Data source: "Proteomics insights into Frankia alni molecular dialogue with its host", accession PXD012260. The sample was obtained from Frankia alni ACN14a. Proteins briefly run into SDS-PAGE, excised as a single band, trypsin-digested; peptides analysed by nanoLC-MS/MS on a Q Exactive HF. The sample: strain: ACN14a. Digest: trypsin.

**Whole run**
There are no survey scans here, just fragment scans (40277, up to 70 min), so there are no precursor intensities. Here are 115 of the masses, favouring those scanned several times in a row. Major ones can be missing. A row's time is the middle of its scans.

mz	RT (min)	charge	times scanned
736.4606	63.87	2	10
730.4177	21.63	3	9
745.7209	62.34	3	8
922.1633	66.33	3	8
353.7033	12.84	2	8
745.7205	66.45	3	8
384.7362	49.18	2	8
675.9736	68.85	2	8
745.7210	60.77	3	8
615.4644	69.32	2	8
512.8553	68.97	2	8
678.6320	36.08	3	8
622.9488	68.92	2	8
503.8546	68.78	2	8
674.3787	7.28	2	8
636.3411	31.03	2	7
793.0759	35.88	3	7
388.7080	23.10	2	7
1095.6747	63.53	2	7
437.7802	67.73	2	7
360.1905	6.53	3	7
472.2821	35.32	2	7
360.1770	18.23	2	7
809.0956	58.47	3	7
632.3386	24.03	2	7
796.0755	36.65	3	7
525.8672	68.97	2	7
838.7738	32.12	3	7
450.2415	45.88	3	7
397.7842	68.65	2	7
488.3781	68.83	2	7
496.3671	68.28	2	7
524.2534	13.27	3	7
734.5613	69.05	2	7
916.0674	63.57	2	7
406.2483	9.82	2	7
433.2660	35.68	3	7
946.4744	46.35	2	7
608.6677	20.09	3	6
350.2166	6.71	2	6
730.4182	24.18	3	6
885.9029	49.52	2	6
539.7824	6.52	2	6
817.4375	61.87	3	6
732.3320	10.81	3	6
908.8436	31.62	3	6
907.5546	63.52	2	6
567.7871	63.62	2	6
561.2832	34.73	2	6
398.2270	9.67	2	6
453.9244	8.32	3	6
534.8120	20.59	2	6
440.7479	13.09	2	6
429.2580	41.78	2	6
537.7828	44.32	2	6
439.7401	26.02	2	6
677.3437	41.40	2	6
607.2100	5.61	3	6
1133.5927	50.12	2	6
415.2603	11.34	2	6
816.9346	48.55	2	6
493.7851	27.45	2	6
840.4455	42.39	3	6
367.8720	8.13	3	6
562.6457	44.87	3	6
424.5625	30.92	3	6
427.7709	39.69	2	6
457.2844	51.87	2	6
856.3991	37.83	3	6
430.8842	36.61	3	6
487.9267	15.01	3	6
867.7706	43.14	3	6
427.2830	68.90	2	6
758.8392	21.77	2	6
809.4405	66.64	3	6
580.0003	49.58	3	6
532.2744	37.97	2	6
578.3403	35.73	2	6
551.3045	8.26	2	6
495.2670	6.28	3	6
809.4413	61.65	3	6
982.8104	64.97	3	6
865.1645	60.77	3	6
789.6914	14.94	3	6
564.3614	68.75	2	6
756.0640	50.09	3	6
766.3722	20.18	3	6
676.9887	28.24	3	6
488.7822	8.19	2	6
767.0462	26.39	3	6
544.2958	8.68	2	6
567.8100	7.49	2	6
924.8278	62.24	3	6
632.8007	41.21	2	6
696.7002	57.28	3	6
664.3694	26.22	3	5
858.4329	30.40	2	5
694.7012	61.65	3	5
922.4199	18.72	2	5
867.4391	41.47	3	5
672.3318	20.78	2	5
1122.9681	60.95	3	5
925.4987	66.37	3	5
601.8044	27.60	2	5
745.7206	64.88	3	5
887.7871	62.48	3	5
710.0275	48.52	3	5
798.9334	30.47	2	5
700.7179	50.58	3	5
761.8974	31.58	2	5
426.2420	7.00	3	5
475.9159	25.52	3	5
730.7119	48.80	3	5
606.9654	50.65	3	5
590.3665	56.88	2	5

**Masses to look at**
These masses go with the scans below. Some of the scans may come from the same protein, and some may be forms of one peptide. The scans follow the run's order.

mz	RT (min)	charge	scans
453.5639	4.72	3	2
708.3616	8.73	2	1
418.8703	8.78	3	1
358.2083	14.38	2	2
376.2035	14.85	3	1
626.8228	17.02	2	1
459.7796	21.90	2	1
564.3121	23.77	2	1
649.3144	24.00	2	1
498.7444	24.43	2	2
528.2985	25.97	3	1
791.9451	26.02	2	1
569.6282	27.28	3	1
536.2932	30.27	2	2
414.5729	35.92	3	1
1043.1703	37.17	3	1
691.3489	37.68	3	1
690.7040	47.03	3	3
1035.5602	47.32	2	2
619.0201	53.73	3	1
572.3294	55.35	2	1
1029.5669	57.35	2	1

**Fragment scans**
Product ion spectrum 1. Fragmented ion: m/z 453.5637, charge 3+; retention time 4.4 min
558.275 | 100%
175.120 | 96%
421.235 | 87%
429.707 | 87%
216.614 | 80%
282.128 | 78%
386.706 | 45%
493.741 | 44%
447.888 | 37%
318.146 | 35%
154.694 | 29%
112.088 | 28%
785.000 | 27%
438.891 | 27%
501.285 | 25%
What it could be:
1. SREVDRDQPTR (prob. 99%)
Protein: Ribosomal RNA small subunit methyltransferase G (rsmG, Q0RAP0)
Assigned peaks: 112.088 -> immonium R-NH3, 175.120 -> y1, 386.706 -> y6++, 429.707 -> b7++, 447.888 -> precursor-NH3+++, 493.741 -> b8++, 501.285 -> y4, 558.275 -> y9++

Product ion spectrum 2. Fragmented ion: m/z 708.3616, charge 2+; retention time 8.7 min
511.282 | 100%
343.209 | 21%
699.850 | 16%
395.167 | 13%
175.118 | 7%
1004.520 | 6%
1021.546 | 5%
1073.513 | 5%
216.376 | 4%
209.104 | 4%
What it could be:
1. HAADPQRPAEPAR (prob. 90%)
Protein: Molecular chaperone GrpE (Heat shock protein) (FRAAL5894, Q0RDF0)
Assigned peaks: 175.118 -> y1, 209.104 -> b2, 343.209 -> y3, 395.167 -> b4, 511.282 -> y9++, 699.850 -> precursor-NH3++, 1004.520 -> y9-NH3, 1021.546 -> y9, 1073.513 -> b10

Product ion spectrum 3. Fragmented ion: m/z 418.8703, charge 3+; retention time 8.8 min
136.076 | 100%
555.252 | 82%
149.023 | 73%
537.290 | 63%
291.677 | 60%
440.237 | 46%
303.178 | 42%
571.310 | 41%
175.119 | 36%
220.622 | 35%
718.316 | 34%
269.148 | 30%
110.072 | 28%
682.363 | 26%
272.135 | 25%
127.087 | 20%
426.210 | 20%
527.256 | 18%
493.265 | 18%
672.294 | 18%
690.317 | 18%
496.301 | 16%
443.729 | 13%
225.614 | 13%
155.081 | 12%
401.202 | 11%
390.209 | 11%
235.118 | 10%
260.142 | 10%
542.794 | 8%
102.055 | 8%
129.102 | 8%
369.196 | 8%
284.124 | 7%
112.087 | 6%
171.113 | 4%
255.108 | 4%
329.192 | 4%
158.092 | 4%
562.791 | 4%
What it could be:
1. RDPGEYPHGAR (prob. 99%)
Protein: Molecular chaperone GrpE (Heat shock protein) (FRAAL5894, Q0RDF0)
Assigned peaks: 102.055 -> immonium E, 110.072 -> immonium H, 112.087 -> immonium R-NH3, 127.087 -> PG-CO internal, 136.076 -> immonium Y, 155.081 -> PG internal, 158.092 -> y1-NH3, 175.119 -> y1, 220.622 -> y4++, 235.118 -> PH internal, 255.108 -> b2-NH3, 269.148 -> y5++, 272.135 -> b2, 284.124 -> PGE internal, 303.178 -> y3, 426.210 -> b4, 440.237 -> y4, 527.256 -> a5, 537.290 -> y5, 555.252 -> b5, 690.317 -> a6, 718.316 -> b6

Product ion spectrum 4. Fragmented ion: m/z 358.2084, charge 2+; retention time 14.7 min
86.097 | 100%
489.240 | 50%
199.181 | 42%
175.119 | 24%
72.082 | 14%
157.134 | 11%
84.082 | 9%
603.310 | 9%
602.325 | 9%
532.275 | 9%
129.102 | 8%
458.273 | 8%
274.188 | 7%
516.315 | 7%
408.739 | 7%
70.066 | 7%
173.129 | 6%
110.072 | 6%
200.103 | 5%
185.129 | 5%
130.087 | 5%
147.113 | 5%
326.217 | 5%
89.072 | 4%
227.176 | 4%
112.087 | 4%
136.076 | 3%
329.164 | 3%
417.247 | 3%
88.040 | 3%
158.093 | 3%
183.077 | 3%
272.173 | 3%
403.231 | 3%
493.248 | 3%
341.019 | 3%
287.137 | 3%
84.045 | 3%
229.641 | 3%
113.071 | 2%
What it could be: none found

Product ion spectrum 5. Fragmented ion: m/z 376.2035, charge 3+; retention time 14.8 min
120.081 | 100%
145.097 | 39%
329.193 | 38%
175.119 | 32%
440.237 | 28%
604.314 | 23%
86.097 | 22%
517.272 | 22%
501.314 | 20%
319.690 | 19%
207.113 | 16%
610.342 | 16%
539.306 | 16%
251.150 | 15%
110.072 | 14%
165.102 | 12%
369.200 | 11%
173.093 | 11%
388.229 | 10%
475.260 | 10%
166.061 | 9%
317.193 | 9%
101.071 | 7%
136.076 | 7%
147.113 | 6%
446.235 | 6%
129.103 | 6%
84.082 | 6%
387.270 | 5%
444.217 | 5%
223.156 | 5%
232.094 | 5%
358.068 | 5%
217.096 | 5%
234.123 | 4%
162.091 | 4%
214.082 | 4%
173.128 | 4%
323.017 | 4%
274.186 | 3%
What it could be:
1. TASGSLAVAGHR (prob. 99%)
Protein: DUF3097 domain-containing protein (FRAAL2124, Q0RNW3)
Assigned peaks: 86.097 -> immonium L/I, 110.072 -> immonium H, 145.097 -> a2, 173.093 -> b2, 175.119 -> y1, 214.082 -> SGS-H2O internal, 232.094 -> SGS internal, 369.200 -> y3, 440.237 -> y4, 539.306 -> y5, 610.342 -> y6

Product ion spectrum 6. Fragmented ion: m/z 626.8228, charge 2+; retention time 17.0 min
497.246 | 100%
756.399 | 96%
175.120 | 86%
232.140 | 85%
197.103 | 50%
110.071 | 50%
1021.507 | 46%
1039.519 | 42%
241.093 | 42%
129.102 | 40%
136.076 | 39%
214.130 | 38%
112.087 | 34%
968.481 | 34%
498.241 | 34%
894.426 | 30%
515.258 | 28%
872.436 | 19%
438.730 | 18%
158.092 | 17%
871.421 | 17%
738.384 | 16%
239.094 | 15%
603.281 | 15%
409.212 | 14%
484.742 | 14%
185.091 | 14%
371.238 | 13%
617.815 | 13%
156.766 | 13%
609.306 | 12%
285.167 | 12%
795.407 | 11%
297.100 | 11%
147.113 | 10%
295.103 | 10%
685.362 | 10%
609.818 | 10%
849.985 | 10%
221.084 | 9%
What it could be:
1. GRAPDAGIGPEGR (prob. 99%)
Protein: Ribosomal RNA small subunit methyltransferase G (rsmG, Q0RAP0)
Assigned peaks: 112.087 -> immonium R-NH3, 158.092 -> y1-NH3, 175.120 -> y1, 197.103 -> b2-NH3, 214.130 -> b2, 232.140 -> y2, 285.167 -> b3, 484.742 -> y10++, 497.246 -> b5, 515.258 -> y5, 617.815 -> precursor-H2O++, 685.362 -> y7, 738.384 -> b8, 756.399 -> y8, 795.407 -> b9, 871.421 -> y9, 968.481 -> y10, 1021.507 -> b11, 1039.519 -> y11

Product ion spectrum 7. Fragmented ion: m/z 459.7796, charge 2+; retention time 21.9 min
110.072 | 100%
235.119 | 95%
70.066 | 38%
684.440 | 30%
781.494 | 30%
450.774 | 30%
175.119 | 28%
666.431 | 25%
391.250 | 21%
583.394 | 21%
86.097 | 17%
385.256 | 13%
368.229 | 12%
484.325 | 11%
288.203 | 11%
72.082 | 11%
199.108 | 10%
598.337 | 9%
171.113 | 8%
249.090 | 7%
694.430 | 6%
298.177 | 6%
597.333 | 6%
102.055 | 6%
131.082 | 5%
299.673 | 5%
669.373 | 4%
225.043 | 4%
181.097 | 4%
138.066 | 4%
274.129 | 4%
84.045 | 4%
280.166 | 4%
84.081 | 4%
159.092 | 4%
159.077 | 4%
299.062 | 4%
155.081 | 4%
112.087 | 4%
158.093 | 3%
What it could be:
1. HPTVVPLR (prob. 99%)
Protein: Mixed type I polyketide synthase-non ribosomal peptide synthetase (FRAAL1880, Q0RPK1)
Assigned peaks: 70.066 -> immonium P, 72.082 -> immonium V, 86.097 -> immonium L/I, 110.072 -> immonium H, 112.087 -> immonium R-NH3, 158.093 -> y1-NH3, 171.113 -> PT-CO internal, 175.119 -> y1, 181.097 -> PT-H2O internal, 199.108 -> PT internal, 235.119 -> b2, 280.166 -> PTV-H2O internal, 288.203 -> y2, 298.177 -> PTV internal, 368.229 -> y3-NH3, 385.256 -> y3, 391.250 -> y7++, 450.774 -> precursor-H2O++, 484.325 -> y4, 583.394 -> y5, 666.431 -> y6-H2O, 684.440 -> y6, 781.494 -> y7

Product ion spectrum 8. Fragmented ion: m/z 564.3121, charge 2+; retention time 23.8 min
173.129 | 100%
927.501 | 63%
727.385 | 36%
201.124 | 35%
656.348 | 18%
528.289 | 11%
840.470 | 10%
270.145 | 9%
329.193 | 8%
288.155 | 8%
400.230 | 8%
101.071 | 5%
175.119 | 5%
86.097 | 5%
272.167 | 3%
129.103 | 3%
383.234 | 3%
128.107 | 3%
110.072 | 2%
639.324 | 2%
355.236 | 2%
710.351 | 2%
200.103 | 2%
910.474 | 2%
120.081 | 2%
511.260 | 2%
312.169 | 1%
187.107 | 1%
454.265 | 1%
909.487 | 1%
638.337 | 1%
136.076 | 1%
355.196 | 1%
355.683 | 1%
What it could be:
1. TVSLAQQAGPR (prob. 99%)
Protein: Mixed type I polyketide synthase-non ribosomal peptide synthetase (FRAAL1880, Q0RPK1)
Assigned peaks: 86.097 -> immonium L/I, 101.071 -> immonium Q, 173.129 -> a2, 175.119 -> y1, 187.107 -> VS internal, 200.103 -> AQ internal, 201.124 -> b2, 270.145 -> b3-H2O, 288.155 -> b3, 312.169 -> y3-NH3, 329.193 -> y3, 355.683 -> y7-NH3++, 400.230 -> y4, 454.265 -> b5-H2O, 511.260 -> y5-NH3, 528.289 -> y5, 639.324 -> y6-NH3, 656.348 -> y6, 727.385 -> y7, 840.470 -> y8, 909.487 -> y9-H2O, 910.474 -> y9-NH3, 927.501 -> y9

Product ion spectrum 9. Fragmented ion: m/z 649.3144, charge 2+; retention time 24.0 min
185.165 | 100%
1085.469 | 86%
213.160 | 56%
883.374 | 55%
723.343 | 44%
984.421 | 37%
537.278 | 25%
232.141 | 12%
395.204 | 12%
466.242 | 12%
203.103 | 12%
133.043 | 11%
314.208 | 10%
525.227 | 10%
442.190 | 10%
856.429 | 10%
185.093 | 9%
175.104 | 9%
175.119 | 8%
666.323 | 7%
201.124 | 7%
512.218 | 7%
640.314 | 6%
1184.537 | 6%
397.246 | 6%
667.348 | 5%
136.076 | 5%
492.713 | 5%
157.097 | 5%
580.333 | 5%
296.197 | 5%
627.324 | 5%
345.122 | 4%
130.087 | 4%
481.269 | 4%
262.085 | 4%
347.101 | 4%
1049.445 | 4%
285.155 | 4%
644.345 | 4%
What it could be:
1. IVTTC[Carbamidomethyl]GEAAYGR (prob. 99%)
Protein: Mixed type I polyketide synthase-non ribosomal peptide synthetase (FRAAL1880, Q0RPK1)
Assigned peaks: 133.043 -> immonium C(cam), 136.076 -> immonium Y, 175.119 -> y1, 185.093 -> TT-H2O internal, 185.165 -> a2, 201.124 -> VT internal, 203.103 -> TT internal, 213.160 -> b2, 232.141 -> y2, 262.085 -> TC[Carbamidomethyl] internal, 296.197 -> b3-H2O, 314.208 -> b3, 347.101 -> C[Carbamidomethyl]GE internal, 395.204 -> y3, 397.246 -> b4-H2O, 442.190 -> y8++, 466.242 -> y4, 492.713 -> y9++, 537.278 -> y5, 640.314 -> precursor-H2O++, 666.323 -> y6, 723.343 -> y7, 883.374 -> y8, 984.421 -> y9, 1085.469 -> y10, 1184.537 -> y11

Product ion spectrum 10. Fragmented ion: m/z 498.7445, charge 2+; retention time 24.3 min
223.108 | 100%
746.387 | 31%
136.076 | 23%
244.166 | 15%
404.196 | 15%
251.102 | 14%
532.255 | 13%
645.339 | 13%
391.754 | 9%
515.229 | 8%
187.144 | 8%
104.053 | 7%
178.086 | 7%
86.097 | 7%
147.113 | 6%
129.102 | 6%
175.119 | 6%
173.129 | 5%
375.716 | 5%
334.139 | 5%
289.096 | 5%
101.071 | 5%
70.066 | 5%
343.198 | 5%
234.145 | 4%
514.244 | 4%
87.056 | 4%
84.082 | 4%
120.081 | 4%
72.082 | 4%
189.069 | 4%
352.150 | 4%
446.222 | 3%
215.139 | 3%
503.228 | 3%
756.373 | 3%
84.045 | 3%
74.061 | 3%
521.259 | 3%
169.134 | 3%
What it could be:
1. SYTLQC[Carbamidomethyl]PK (prob. 99%)
Protein: Transcription factor zinc-finger domain-containing protein (FRAAL1615, Q0RQA6)
Assigned peaks: 70.066 -> immonium P, 74.061 -> immonium T, 84.045 -> immonium Q-NH3, 84.082 -> immonium K-NH3, 86.097 -> immonium L/I, 101.071 -> immonium Q, 129.102 -> y1-H2O, 136.076 -> immonium Y, 147.113 -> y1, 187.144 -> TL-CO internal, 215.139 -> TL internal, 223.108 -> a2, 244.166 -> y2, 251.102 -> b2, 289.096 -> QC[Carbamidomethyl] internal, 334.139 -> b3-H2O, 343.198 -> TLQ internal, 352.150 -> b3, 404.196 -> y3, 446.222 -> y7-H2O++, 503.228 -> TLQC[Carbamidomethyl] internal, 514.244 -> y4-H2O, 515.229 -> y4-NH3, 532.255 -> y4, 645.339 -> y5, 746.387 -> y6

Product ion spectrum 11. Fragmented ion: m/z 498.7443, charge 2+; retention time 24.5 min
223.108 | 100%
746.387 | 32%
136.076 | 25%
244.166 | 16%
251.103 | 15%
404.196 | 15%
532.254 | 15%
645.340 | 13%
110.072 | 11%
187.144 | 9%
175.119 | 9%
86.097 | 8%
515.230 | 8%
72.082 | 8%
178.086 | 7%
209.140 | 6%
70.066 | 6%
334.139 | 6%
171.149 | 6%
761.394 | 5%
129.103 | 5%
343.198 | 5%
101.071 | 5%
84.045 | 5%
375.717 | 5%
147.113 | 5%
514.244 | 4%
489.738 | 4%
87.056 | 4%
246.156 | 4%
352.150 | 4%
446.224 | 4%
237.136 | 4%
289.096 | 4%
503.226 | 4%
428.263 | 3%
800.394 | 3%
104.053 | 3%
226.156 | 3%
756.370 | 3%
The same precursor as scan 10 and at about the same time. Recurring here: that scan's b2, b3, y1, y2, y3, y4, y5 and y6.
What it could be:
1. SYTLQC[Carbamidomethyl]PK (prob. 99%)
Protein: Transcription factor zinc-finger domain-containing protein (FRAAL1615, Q0RQA6)
Assigned peaks: 70.066 -> immonium P, 84.045 -> immonium Q-NH3, 86.097 -> immonium L/I, 101.071 -> immonium Q, 129.103 -> y1-H2O, 136.076 -> immonium Y, 147.113 -> y1, 223.108 -> a2, 226.156 -> y2-H2O, 244.166 -> y2, 251.103 -> b2, 289.096 -> QC[Carbamidomethyl] internal, 334.139 -> b3-H2O, 343.198 -> TLQ internal, 352.150 -> b3, 404.196 -> y3, 446.224 -> y7-H2O++, 489.738 -> precursor-H2O++, 503.226 -> TLQC[Carbamidomethyl] internal, 514.244 -> y4-H2O, 515.230 -> y4-NH3, 532.254 -> y4, 645.340 -> y5, 746.387 -> y6

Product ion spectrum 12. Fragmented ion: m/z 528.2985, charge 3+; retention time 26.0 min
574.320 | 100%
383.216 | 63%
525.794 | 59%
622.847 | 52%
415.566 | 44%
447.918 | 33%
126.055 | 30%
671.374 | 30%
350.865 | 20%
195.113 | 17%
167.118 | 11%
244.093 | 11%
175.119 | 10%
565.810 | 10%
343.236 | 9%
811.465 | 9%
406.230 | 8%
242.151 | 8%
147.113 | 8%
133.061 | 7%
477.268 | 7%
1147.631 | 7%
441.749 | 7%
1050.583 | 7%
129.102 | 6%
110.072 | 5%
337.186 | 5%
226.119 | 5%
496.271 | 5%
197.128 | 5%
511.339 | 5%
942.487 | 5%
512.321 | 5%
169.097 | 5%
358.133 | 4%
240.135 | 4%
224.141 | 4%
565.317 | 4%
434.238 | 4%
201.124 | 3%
What it could be:
1. GALPPPPAAPAGSARPR (prob. 99%)
Protein: Mixed type I polyketide synthase-non ribosomal peptide synthetase (FRAAL1880, Q0RPK1)
Assigned peaks: 167.118 -> PP-CO internal, 169.097 -> PA internal, 175.119 -> y1, 195.113 -> PP internal, 224.141 -> b3-H2O, 226.119 -> PAG internal, 240.135 -> PAA internal, 242.151 -> b3, 337.186 -> PPAA internal, 406.230 -> y8++, 434.238 -> PPPAA internal, 441.749 -> y9++, 447.918 -> y14+++, 477.268 -> y10++, 525.794 -> y11++, 565.317 -> y12-H2O++, 565.810 -> y12-NH3++, 574.320 -> y12++, 622.847 -> y13++, 671.374 -> y14++, 1050.583 -> y11, 1147.631 -> y12

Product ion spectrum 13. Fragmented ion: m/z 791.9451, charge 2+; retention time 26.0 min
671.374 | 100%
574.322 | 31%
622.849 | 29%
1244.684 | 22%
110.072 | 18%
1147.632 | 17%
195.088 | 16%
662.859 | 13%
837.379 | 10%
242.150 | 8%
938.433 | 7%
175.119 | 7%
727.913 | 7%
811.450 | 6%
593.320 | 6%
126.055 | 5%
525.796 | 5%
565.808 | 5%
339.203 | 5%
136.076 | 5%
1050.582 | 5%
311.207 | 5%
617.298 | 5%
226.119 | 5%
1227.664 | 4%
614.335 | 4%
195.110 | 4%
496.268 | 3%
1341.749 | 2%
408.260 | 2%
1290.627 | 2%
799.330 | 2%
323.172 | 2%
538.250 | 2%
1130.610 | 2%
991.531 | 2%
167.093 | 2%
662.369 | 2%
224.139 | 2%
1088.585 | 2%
Same neutral mass as scan 12, at another charge and at about the same time. The peaks in common include scan 12's b3, y1, y11, y11++, y12, y12++, y13++ and y14++.
What it could be:
1. GALPPPPAAPAGSARPR (prob. 90%)
Protein: Mixed type I polyketide synthase-non ribosomal peptide synthetase (FRAAL1880, Q0RPK1)
Assigned peaks: 175.119 -> y1, 224.139 -> b3-H2O, 226.119 -> PAG internal, 242.150 -> b3, 311.207 -> a4, 339.203 -> b4, 525.796 -> y11++, 565.808 -> y12-NH3++, 574.322 -> y12++, 614.335 -> y13-NH3++, 622.849 -> y13++, 662.369 -> y14-H2O++, 662.859 -> y14-NH3++, 671.374 -> y14++, 727.913 -> y15++, 811.450 -> y8, 1050.582 -> y11, 1130.610 -> y12-NH3, 1147.632 -> y12, 1227.664 -> y13-NH3, 1244.684 -> y13, 1341.749 -> y14

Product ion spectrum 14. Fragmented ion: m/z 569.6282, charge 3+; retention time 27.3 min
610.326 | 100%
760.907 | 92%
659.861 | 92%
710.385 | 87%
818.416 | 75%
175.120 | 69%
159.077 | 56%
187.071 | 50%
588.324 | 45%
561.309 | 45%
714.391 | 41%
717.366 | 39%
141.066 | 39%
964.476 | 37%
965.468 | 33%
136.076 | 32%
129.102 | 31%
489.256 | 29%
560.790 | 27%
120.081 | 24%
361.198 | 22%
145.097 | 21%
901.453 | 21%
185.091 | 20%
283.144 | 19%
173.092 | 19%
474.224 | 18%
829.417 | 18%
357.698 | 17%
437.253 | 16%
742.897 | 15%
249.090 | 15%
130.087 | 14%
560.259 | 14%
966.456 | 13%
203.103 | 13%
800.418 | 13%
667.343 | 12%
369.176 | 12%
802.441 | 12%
What it could be:
1. GETTVVRPAETEVYR (prob. 99%)
Protein: Molecular chaperone GrpE (Heat shock protein) (FRAAL5894, Q0RDF0)
Assigned peaks: 136.076 -> immonium Y, 159.077 -> a2, 175.120 -> y1, 185.091 -> TT-H2O internal, 187.071 -> b2, 203.103 -> TT internal, 437.253 -> y3, 474.224 -> y8-NH3++, 560.790 -> y9++, 610.326 -> y10++, 659.861 -> y11++, 667.343 -> y5, 710.385 -> y12++, 760.907 -> y13++, 964.476 -> y8
Probable co-eluting peptide: ATM[Oxidation]TEVQWR/2 at m/z 569.27, with 173.092 -> b2, 361.198 -> y2, 489.256 -> y3, 588.324 -> y4, 717.366 -> y5, 818.416 -> y6

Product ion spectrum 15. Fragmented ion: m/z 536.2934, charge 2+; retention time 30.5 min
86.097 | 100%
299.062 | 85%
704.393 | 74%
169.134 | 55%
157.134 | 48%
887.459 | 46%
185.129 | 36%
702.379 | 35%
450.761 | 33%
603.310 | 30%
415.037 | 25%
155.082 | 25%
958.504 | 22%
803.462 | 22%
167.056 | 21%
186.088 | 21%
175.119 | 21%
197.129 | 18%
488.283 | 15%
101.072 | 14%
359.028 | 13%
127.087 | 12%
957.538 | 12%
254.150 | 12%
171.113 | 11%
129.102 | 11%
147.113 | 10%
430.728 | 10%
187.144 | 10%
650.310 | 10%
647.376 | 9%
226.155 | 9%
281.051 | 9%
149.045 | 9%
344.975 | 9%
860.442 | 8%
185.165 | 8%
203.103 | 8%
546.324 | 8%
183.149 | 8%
What it could be:
1. LAGQVDELAR (prob. 99%)
Protein: Molecular chaperone GrpE (Heat shock protein) (FRAAL5894, Q0RDF0)
Assigned peaks: 86.097 -> immonium L/I, 101.072 -> immonium Q, 157.134 -> a2, 175.119 -> y1, 185.129 -> b2, 488.283 -> y4, 603.310 -> y5, 702.379 -> y6, 887.459 -> y8, 958.504 -> y9
Probable co-eluting peptide: IGPVGTGQLTK/2 at m/z 535.81, with 147.113 -> y1, 171.113 -> b2, 546.324 -> y5, 647.376 -> y6, 704.393 -> y7, 803.462 -> y8, 957.538 -> y10

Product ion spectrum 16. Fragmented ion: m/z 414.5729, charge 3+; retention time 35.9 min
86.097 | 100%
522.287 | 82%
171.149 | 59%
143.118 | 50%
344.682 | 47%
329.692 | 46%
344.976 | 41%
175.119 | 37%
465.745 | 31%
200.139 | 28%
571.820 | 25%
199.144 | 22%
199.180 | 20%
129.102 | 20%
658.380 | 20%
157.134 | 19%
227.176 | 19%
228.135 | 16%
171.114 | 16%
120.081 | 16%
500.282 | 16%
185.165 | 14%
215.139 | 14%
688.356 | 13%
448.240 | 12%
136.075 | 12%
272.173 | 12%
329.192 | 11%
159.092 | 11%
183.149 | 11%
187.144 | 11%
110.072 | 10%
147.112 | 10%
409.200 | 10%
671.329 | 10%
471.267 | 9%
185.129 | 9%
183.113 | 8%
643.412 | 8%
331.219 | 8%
What it could be:
1. VVLLEPMERR (prob. 99%)
Protein: Ribosomal RNA small subunit methyltransferase G (rsmG, Q0RAP0)
Assigned peaks: 86.097 -> immonium L/I, 171.149 -> a2, 175.119 -> y1, 199.144 -> b2, 199.180 -> LL-CO internal, 227.176 -> LL internal, 331.219 -> y2, 344.682 -> y5++, 409.200 -> y6++, 465.745 -> y7++, 522.287 -> y8++, 571.820 -> y9++, 671.329 -> y5-NH3, 688.356 -> y5

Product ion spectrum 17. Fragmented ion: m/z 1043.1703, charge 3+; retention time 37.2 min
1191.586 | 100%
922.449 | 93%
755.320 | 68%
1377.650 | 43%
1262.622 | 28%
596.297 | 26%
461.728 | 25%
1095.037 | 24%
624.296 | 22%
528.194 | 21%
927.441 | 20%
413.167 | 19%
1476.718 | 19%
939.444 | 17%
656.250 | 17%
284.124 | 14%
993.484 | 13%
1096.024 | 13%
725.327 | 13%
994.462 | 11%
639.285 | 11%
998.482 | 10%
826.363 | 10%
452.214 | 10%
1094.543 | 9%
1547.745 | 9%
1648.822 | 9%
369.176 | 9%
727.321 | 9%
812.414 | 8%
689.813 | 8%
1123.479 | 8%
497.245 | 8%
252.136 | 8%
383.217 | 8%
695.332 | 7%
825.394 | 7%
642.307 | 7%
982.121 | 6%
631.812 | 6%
What it could be:
1. IAPGEEDGAVPAAETATAVDAPTAPGGAQEHAR (prob. 90%)
Protein: Mixed type I polyketide synthase-non ribosomal peptide synthetase (FRAAL1880, Q0RPK1)
Assigned peaks: 284.124 -> PGE internal, 369.176 -> PAAE internal, 383.217 -> y3, 413.167 -> PGEE internal, 461.728 -> y9++, 497.245 -> y10++, 528.194 -> PGEED internal, 596.297 -> y12++, 631.812 -> y13++, 825.394 -> y8, 922.449 -> y9, 939.444 -> b10, 993.484 -> y10, 1094.543 -> y11, 1095.037 -> y23++, 1191.586 -> y12, 1262.622 -> y13, 1377.650 -> y14, 1476.718 -> y15, 1547.745 -> y16, 1648.822 -> y17

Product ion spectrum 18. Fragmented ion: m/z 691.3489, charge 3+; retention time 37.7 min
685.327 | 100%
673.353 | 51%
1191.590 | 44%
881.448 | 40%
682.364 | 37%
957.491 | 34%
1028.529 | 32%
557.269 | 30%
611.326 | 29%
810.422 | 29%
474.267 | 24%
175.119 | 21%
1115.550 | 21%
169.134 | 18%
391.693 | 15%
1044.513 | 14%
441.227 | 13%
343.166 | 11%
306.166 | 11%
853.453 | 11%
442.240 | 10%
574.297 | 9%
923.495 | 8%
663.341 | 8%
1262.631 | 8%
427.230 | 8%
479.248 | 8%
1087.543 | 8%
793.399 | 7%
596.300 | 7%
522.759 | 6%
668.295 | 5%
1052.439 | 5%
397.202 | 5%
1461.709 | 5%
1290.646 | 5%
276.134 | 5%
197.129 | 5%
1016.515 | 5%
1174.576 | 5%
What it could be:
1. RLGDDQPVYAFQAHGLER (prob. 99%)
Protein: Mixed type I polyketide synthase-non ribosomal peptide synthetase (FRAAL1880, Q0RPK1)
Assigned peaks: 169.134 -> PV-CO internal, 175.119 -> y1, 197.129 -> PV internal, 276.134 -> FQ internal, 306.166 -> y5++, 343.166 -> b6++, 391.693 -> b7++, 397.202 -> y7-NH3++, 441.227 -> b8++, 442.240 -> b4, 474.267 -> y4, 479.248 -> y8++, 522.759 -> b9++, 557.269 -> b5, 596.300 -> y10++, 611.326 -> y5, 668.295 -> b6-NH3, 682.364 -> y6, 685.327 -> b6, 793.399 -> y7-NH3, 810.422 -> y7, 853.453 -> a8, 881.448 -> b8, 957.491 -> y8, 1016.515 -> a9, 1028.529 -> y9, 1044.513 -> b9, 1115.550 -> b10, 1191.590 -> y10, 1461.709 -> b13

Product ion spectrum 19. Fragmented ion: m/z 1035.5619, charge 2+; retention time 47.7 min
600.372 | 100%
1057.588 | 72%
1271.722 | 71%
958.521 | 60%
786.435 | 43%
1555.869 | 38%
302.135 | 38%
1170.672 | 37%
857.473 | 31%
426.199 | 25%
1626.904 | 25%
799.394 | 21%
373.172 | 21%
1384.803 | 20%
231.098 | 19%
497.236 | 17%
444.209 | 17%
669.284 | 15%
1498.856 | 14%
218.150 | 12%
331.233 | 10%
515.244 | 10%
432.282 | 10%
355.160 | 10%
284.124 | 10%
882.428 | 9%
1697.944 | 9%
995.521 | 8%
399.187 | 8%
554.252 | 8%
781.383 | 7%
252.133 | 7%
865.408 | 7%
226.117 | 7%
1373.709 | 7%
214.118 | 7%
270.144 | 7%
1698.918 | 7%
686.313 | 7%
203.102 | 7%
What it could be:
1. TEAAAAGNLTIVTAGEPATIAK (prob. 99%)
Protein: Dehydrogenase (FRAAL1509, Q0RQK9)
Assigned peaks: 203.102 -> a2, 214.118 -> AAA internal, 218.150 -> y2, 231.098 -> b2, 252.133 -> PAT-H2O internal, 270.144 -> PAT internal, 284.124 -> b3-H2O, 302.135 -> b3, 331.233 -> y3, 355.160 -> b4-H2O, 373.172 -> b4, 399.187 -> EPAT internal, 426.199 -> b5-H2O, 432.282 -> y4, 444.209 -> b5, 497.236 -> b6-H2O, 515.244 -> b6, 554.252 -> b7-H2O, 600.372 -> y6, 669.284 -> b8-NH3, 686.313 -> b8, 781.383 -> b9-H2O, 786.435 -> y8, 799.394 -> b9, 857.473 -> y9, 882.428 -> b10-H2O, 958.521 -> y10, 995.521 -> b11-H2O, 1057.588 -> y11, 1170.672 -> y12, 1271.722 -> y13, 1384.803 -> y14, 1498.856 -> y15, 1555.869 -> y16, 1626.904 -> y17, 1697.944 -> y18

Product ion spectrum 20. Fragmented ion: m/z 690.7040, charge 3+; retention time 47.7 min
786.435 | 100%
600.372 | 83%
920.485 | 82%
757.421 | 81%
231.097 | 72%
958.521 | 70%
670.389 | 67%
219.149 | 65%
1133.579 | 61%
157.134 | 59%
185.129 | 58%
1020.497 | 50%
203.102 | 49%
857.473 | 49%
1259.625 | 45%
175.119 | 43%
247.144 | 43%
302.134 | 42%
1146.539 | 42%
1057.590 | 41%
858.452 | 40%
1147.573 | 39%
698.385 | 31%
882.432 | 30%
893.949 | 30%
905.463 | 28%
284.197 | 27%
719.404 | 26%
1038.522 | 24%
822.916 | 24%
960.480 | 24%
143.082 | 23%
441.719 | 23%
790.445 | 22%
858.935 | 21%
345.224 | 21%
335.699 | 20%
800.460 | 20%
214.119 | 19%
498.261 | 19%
The same neutral mass as scan 19, in a different charge state and at about the same time. Recurring here: scan 19's b2, b3, y6, y8, y9, y10 and y11.
What it could be:
1. TEAAAAGNLTIVTAGEPATIAK (prob. 90%)
Protein: Dehydrogenase (FRAAL1509, Q0RQK9)
Assigned peaks: 203.102 -> a2, 231.097 -> b2, 302.134 -> b3, 600.372 -> y6, 786.435 -> y8, 857.473 -> y9, 882.432 -> b10-H2O, 958.521 -> y10, 1057.590 -> y11
Probable co-eluting peptide: AAAEKINPENLYSPLDAVR/3 at m/z 691.03, with 143.082 -> b2, 175.119 -> y1, 214.119 -> b3, 345.224 -> y3, 670.389 -> y6, 698.385 -> b7, 757.421 -> y7, 920.485 -> y8, 1038.522 -> b10

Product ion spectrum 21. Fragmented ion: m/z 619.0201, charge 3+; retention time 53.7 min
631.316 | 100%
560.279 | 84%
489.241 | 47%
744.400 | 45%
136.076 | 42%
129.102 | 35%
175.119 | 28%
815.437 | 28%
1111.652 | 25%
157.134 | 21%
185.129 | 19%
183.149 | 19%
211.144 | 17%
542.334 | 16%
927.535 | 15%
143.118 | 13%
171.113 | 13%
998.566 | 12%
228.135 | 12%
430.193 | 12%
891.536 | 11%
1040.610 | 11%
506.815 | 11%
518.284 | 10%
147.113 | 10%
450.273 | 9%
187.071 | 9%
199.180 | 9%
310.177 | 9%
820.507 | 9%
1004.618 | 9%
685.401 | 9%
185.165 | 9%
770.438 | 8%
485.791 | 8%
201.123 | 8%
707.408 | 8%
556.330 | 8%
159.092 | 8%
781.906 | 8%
What it could be:
1. LPLGFKDVGLALAAGQER (prob. 90%)
Protein: Dehydrogenase (FRAAL1509, Q0RQK9)
Assigned peaks: 143.118 -> LG-CO internal, 157.134 -> LA-CO internal, 171.113 -> LG internal, 175.119 -> y1, 183.149 -> a2, 185.129 -> LA internal, 211.144 -> b2, 489.241 -> y4, 556.330 -> b11++, 560.279 -> y5, 631.316 -> y6, 744.400 -> y7, 815.437 -> y8, 927.535 -> b9, 1040.610 -> b10, 1111.652 -> b11

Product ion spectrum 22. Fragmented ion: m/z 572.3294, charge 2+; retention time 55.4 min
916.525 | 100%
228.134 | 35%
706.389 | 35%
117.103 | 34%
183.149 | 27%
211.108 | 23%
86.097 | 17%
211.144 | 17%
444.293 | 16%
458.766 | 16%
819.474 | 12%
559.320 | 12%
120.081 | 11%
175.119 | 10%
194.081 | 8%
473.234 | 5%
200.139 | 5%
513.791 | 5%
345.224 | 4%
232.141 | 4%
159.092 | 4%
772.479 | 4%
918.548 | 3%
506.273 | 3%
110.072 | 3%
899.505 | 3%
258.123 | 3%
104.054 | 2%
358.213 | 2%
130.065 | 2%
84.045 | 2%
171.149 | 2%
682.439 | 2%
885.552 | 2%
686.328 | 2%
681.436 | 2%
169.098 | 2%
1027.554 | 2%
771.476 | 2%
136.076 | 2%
What it could be:
1. VQPLFDVLGR (prob. 99%)
Protein: Dehydrogenase (FRAAL1509, Q0RQK9)
Assigned peaks: 84.045 -> immonium Q-NH3, 86.097 -> immonium L/I, 120.081 -> immonium F, 175.119 -> y1, 183.149 -> PL-CO internal, 200.139 -> a2, 211.108 -> b2-NH3, 211.144 -> PL internal, 228.134 -> b2, 232.141 -> y2, 345.224 -> y3, 358.213 -> PLF internal, 444.293 -> y4, 458.766 -> y8++, 513.791 -> y9-H2O++, 559.320 -> y5, 706.389 -> y6, 819.474 -> y7, 899.505 -> y8-NH3, 916.525 -> y8, 1027.554 -> y9-NH3

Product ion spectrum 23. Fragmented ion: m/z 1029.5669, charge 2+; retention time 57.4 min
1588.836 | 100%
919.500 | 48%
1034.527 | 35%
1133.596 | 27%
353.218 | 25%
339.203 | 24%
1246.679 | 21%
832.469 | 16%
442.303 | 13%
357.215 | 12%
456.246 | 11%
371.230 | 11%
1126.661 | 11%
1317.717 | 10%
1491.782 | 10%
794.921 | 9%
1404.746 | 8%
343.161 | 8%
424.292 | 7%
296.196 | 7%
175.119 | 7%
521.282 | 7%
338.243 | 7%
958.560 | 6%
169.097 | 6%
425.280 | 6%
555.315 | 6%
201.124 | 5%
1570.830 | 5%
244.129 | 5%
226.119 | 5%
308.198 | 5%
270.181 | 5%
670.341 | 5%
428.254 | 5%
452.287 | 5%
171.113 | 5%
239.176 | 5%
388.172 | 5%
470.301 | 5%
What it could be:
1. LGVSLPSSALVDSPTLGAFAR (prob. 99%)
Protein: Mixed type I polyketide synthase-non ribosomal peptide synthetase (FRAAL1880, Q0RPK1)
Assigned peaks: 171.113 -> b2, 175.119 -> y1, 201.124 -> SL internal, 226.119 -> GVS-H2O internal, 244.129 -> GVS internal, 270.181 -> b3, 339.203 -> b4-H2O, 343.161 -> PSSA internal, 357.215 -> b4, 371.230 -> SALV internal, 442.303 -> a5, 452.287 -> b5-H2O, 456.246 -> PSSAL internal, 470.301 -> b5, 521.282 -> y5, 555.315 -> PSSALV internal, 794.921 -> y16++, 832.469 -> y8, 919.500 -> y9, 1034.527 -> y10, 1133.596 -> y11, 1246.679 -> y12, 1317.717 -> y13, 1404.746 -> y14, 1491.782 -> y15, 1570.830 -> y16-H2O, 1588.836 -> y16

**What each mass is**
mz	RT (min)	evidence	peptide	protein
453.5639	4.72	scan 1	SREVDRDQPTR	rsmG
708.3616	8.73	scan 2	HAADPQRPAEPAR	Molecular chaperone GrpE (Heat shock protein) (Q0RDF0)
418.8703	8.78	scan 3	RDPGEYPHGAR	Molecular chaperone GrpE (Heat shock protein) (Q0RDF0)
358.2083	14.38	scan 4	unlabelled	-
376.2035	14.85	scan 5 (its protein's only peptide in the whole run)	TASGSLAVAGHR	DUF3097 domain-containing protein (Q0RNW3) (rests on one peptide)
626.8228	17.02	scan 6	GRAPDAGIGPEGR	rsmG
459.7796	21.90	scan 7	HPTVVPLR	Mixed type I polyketide synthase-non ribosomal peptide synthetase (Q0RPK1)
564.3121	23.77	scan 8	TVSLAQQAGPR	Mixed type I polyketide synthase-non ribosomal peptide synthetase (Q0RPK1)
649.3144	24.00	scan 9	IVTTC[Carbamidomethyl]GEAAYGR	Mixed type I polyketide synthase-non ribosomal peptide synthetase (Q0RPK1)
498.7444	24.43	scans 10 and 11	SYTLQC[Carbamidomethyl]PK	Transcription factor zinc-finger domain-containing protein (Q0RQA6)
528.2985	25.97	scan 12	GALPPPPAAPAGSARPR	Mixed type I polyketide synthase-non ribosomal peptide synthetase (Q0RPK1)
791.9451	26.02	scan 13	GALPPPPAAPAGSARPR	Mixed type I polyketide synthase-non ribosomal peptide synthetase (Q0RPK1)
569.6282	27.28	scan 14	GETTVVRPAETEVYR	Molecular chaperone GrpE (Heat shock protein) (Q0RDF0)
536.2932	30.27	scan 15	LAGQVDELAR	Molecular chaperone GrpE (Heat shock protein) (Q0RDF0)
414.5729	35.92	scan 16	VVLLEPMERR	rsmG
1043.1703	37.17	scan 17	IAPGEEDGAVPAAETATAVDAPTAPGGAQEHAR	Mixed type I polyketide synthase-non ribosomal peptide synthetase (Q0RPK1)
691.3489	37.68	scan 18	RLGDDQPVYAFQAHGLER	Mixed type I polyketide synthase-non ribosomal peptide synthetase (Q0RPK1)
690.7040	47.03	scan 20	TEAAAAGNLTIVTAGEPATIAK	Dehydrogenase (Q0RQK9)
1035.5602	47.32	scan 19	TEAAAAGNLTIVTAGEPATIAK	Dehydrogenase (Q0RQK9)
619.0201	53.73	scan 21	LPLGFKDVGLALAAGQER	Dehydrogenase (Q0RQK9)
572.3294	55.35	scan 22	VQPLFDVLGR	Dehydrogenase (Q0RQK9)
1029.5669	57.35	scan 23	LGVSLPSSALVDSPTLGAFAR	Mixed type I polyketide synthase-non ribosomal peptide synthetase (Q0RPK1)

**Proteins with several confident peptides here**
- Scans 1, 6 and 16: 3 peptides of Ribosomal RNA small subunit methyltransferase G (rsmG, Q0RAP0). These scans cover residues 91-100, 122-134 and 246-256 of its 262 residues.
- Scans 2, 3, 14 and 15: 4 peptides of Molecular chaperone GrpE (Heat shock protein) (FRAAL5894, Q0RDF0). These scans cover residues 406-418, 491-501, 800-809 and 924-938 of its 940 residues.
- Scans 7, 8, 9, 12, 13, 17, 18 and 23: 7 peptides of Mixed type I polyketide synthase-non ribosomal peptide synthetase (FRAAL1880, Q0RPK1). These scans cover residues 331-342, 560-576, 623-662, 689-706 and 776-808 of its 941 residues.
- Scans 19, 20, 21 and 22: 3 peptides of Dehydrogenase (FRAAL1509, Q0RQK9). These scans cover residues 121-152 and 232-249 of its 290 residues.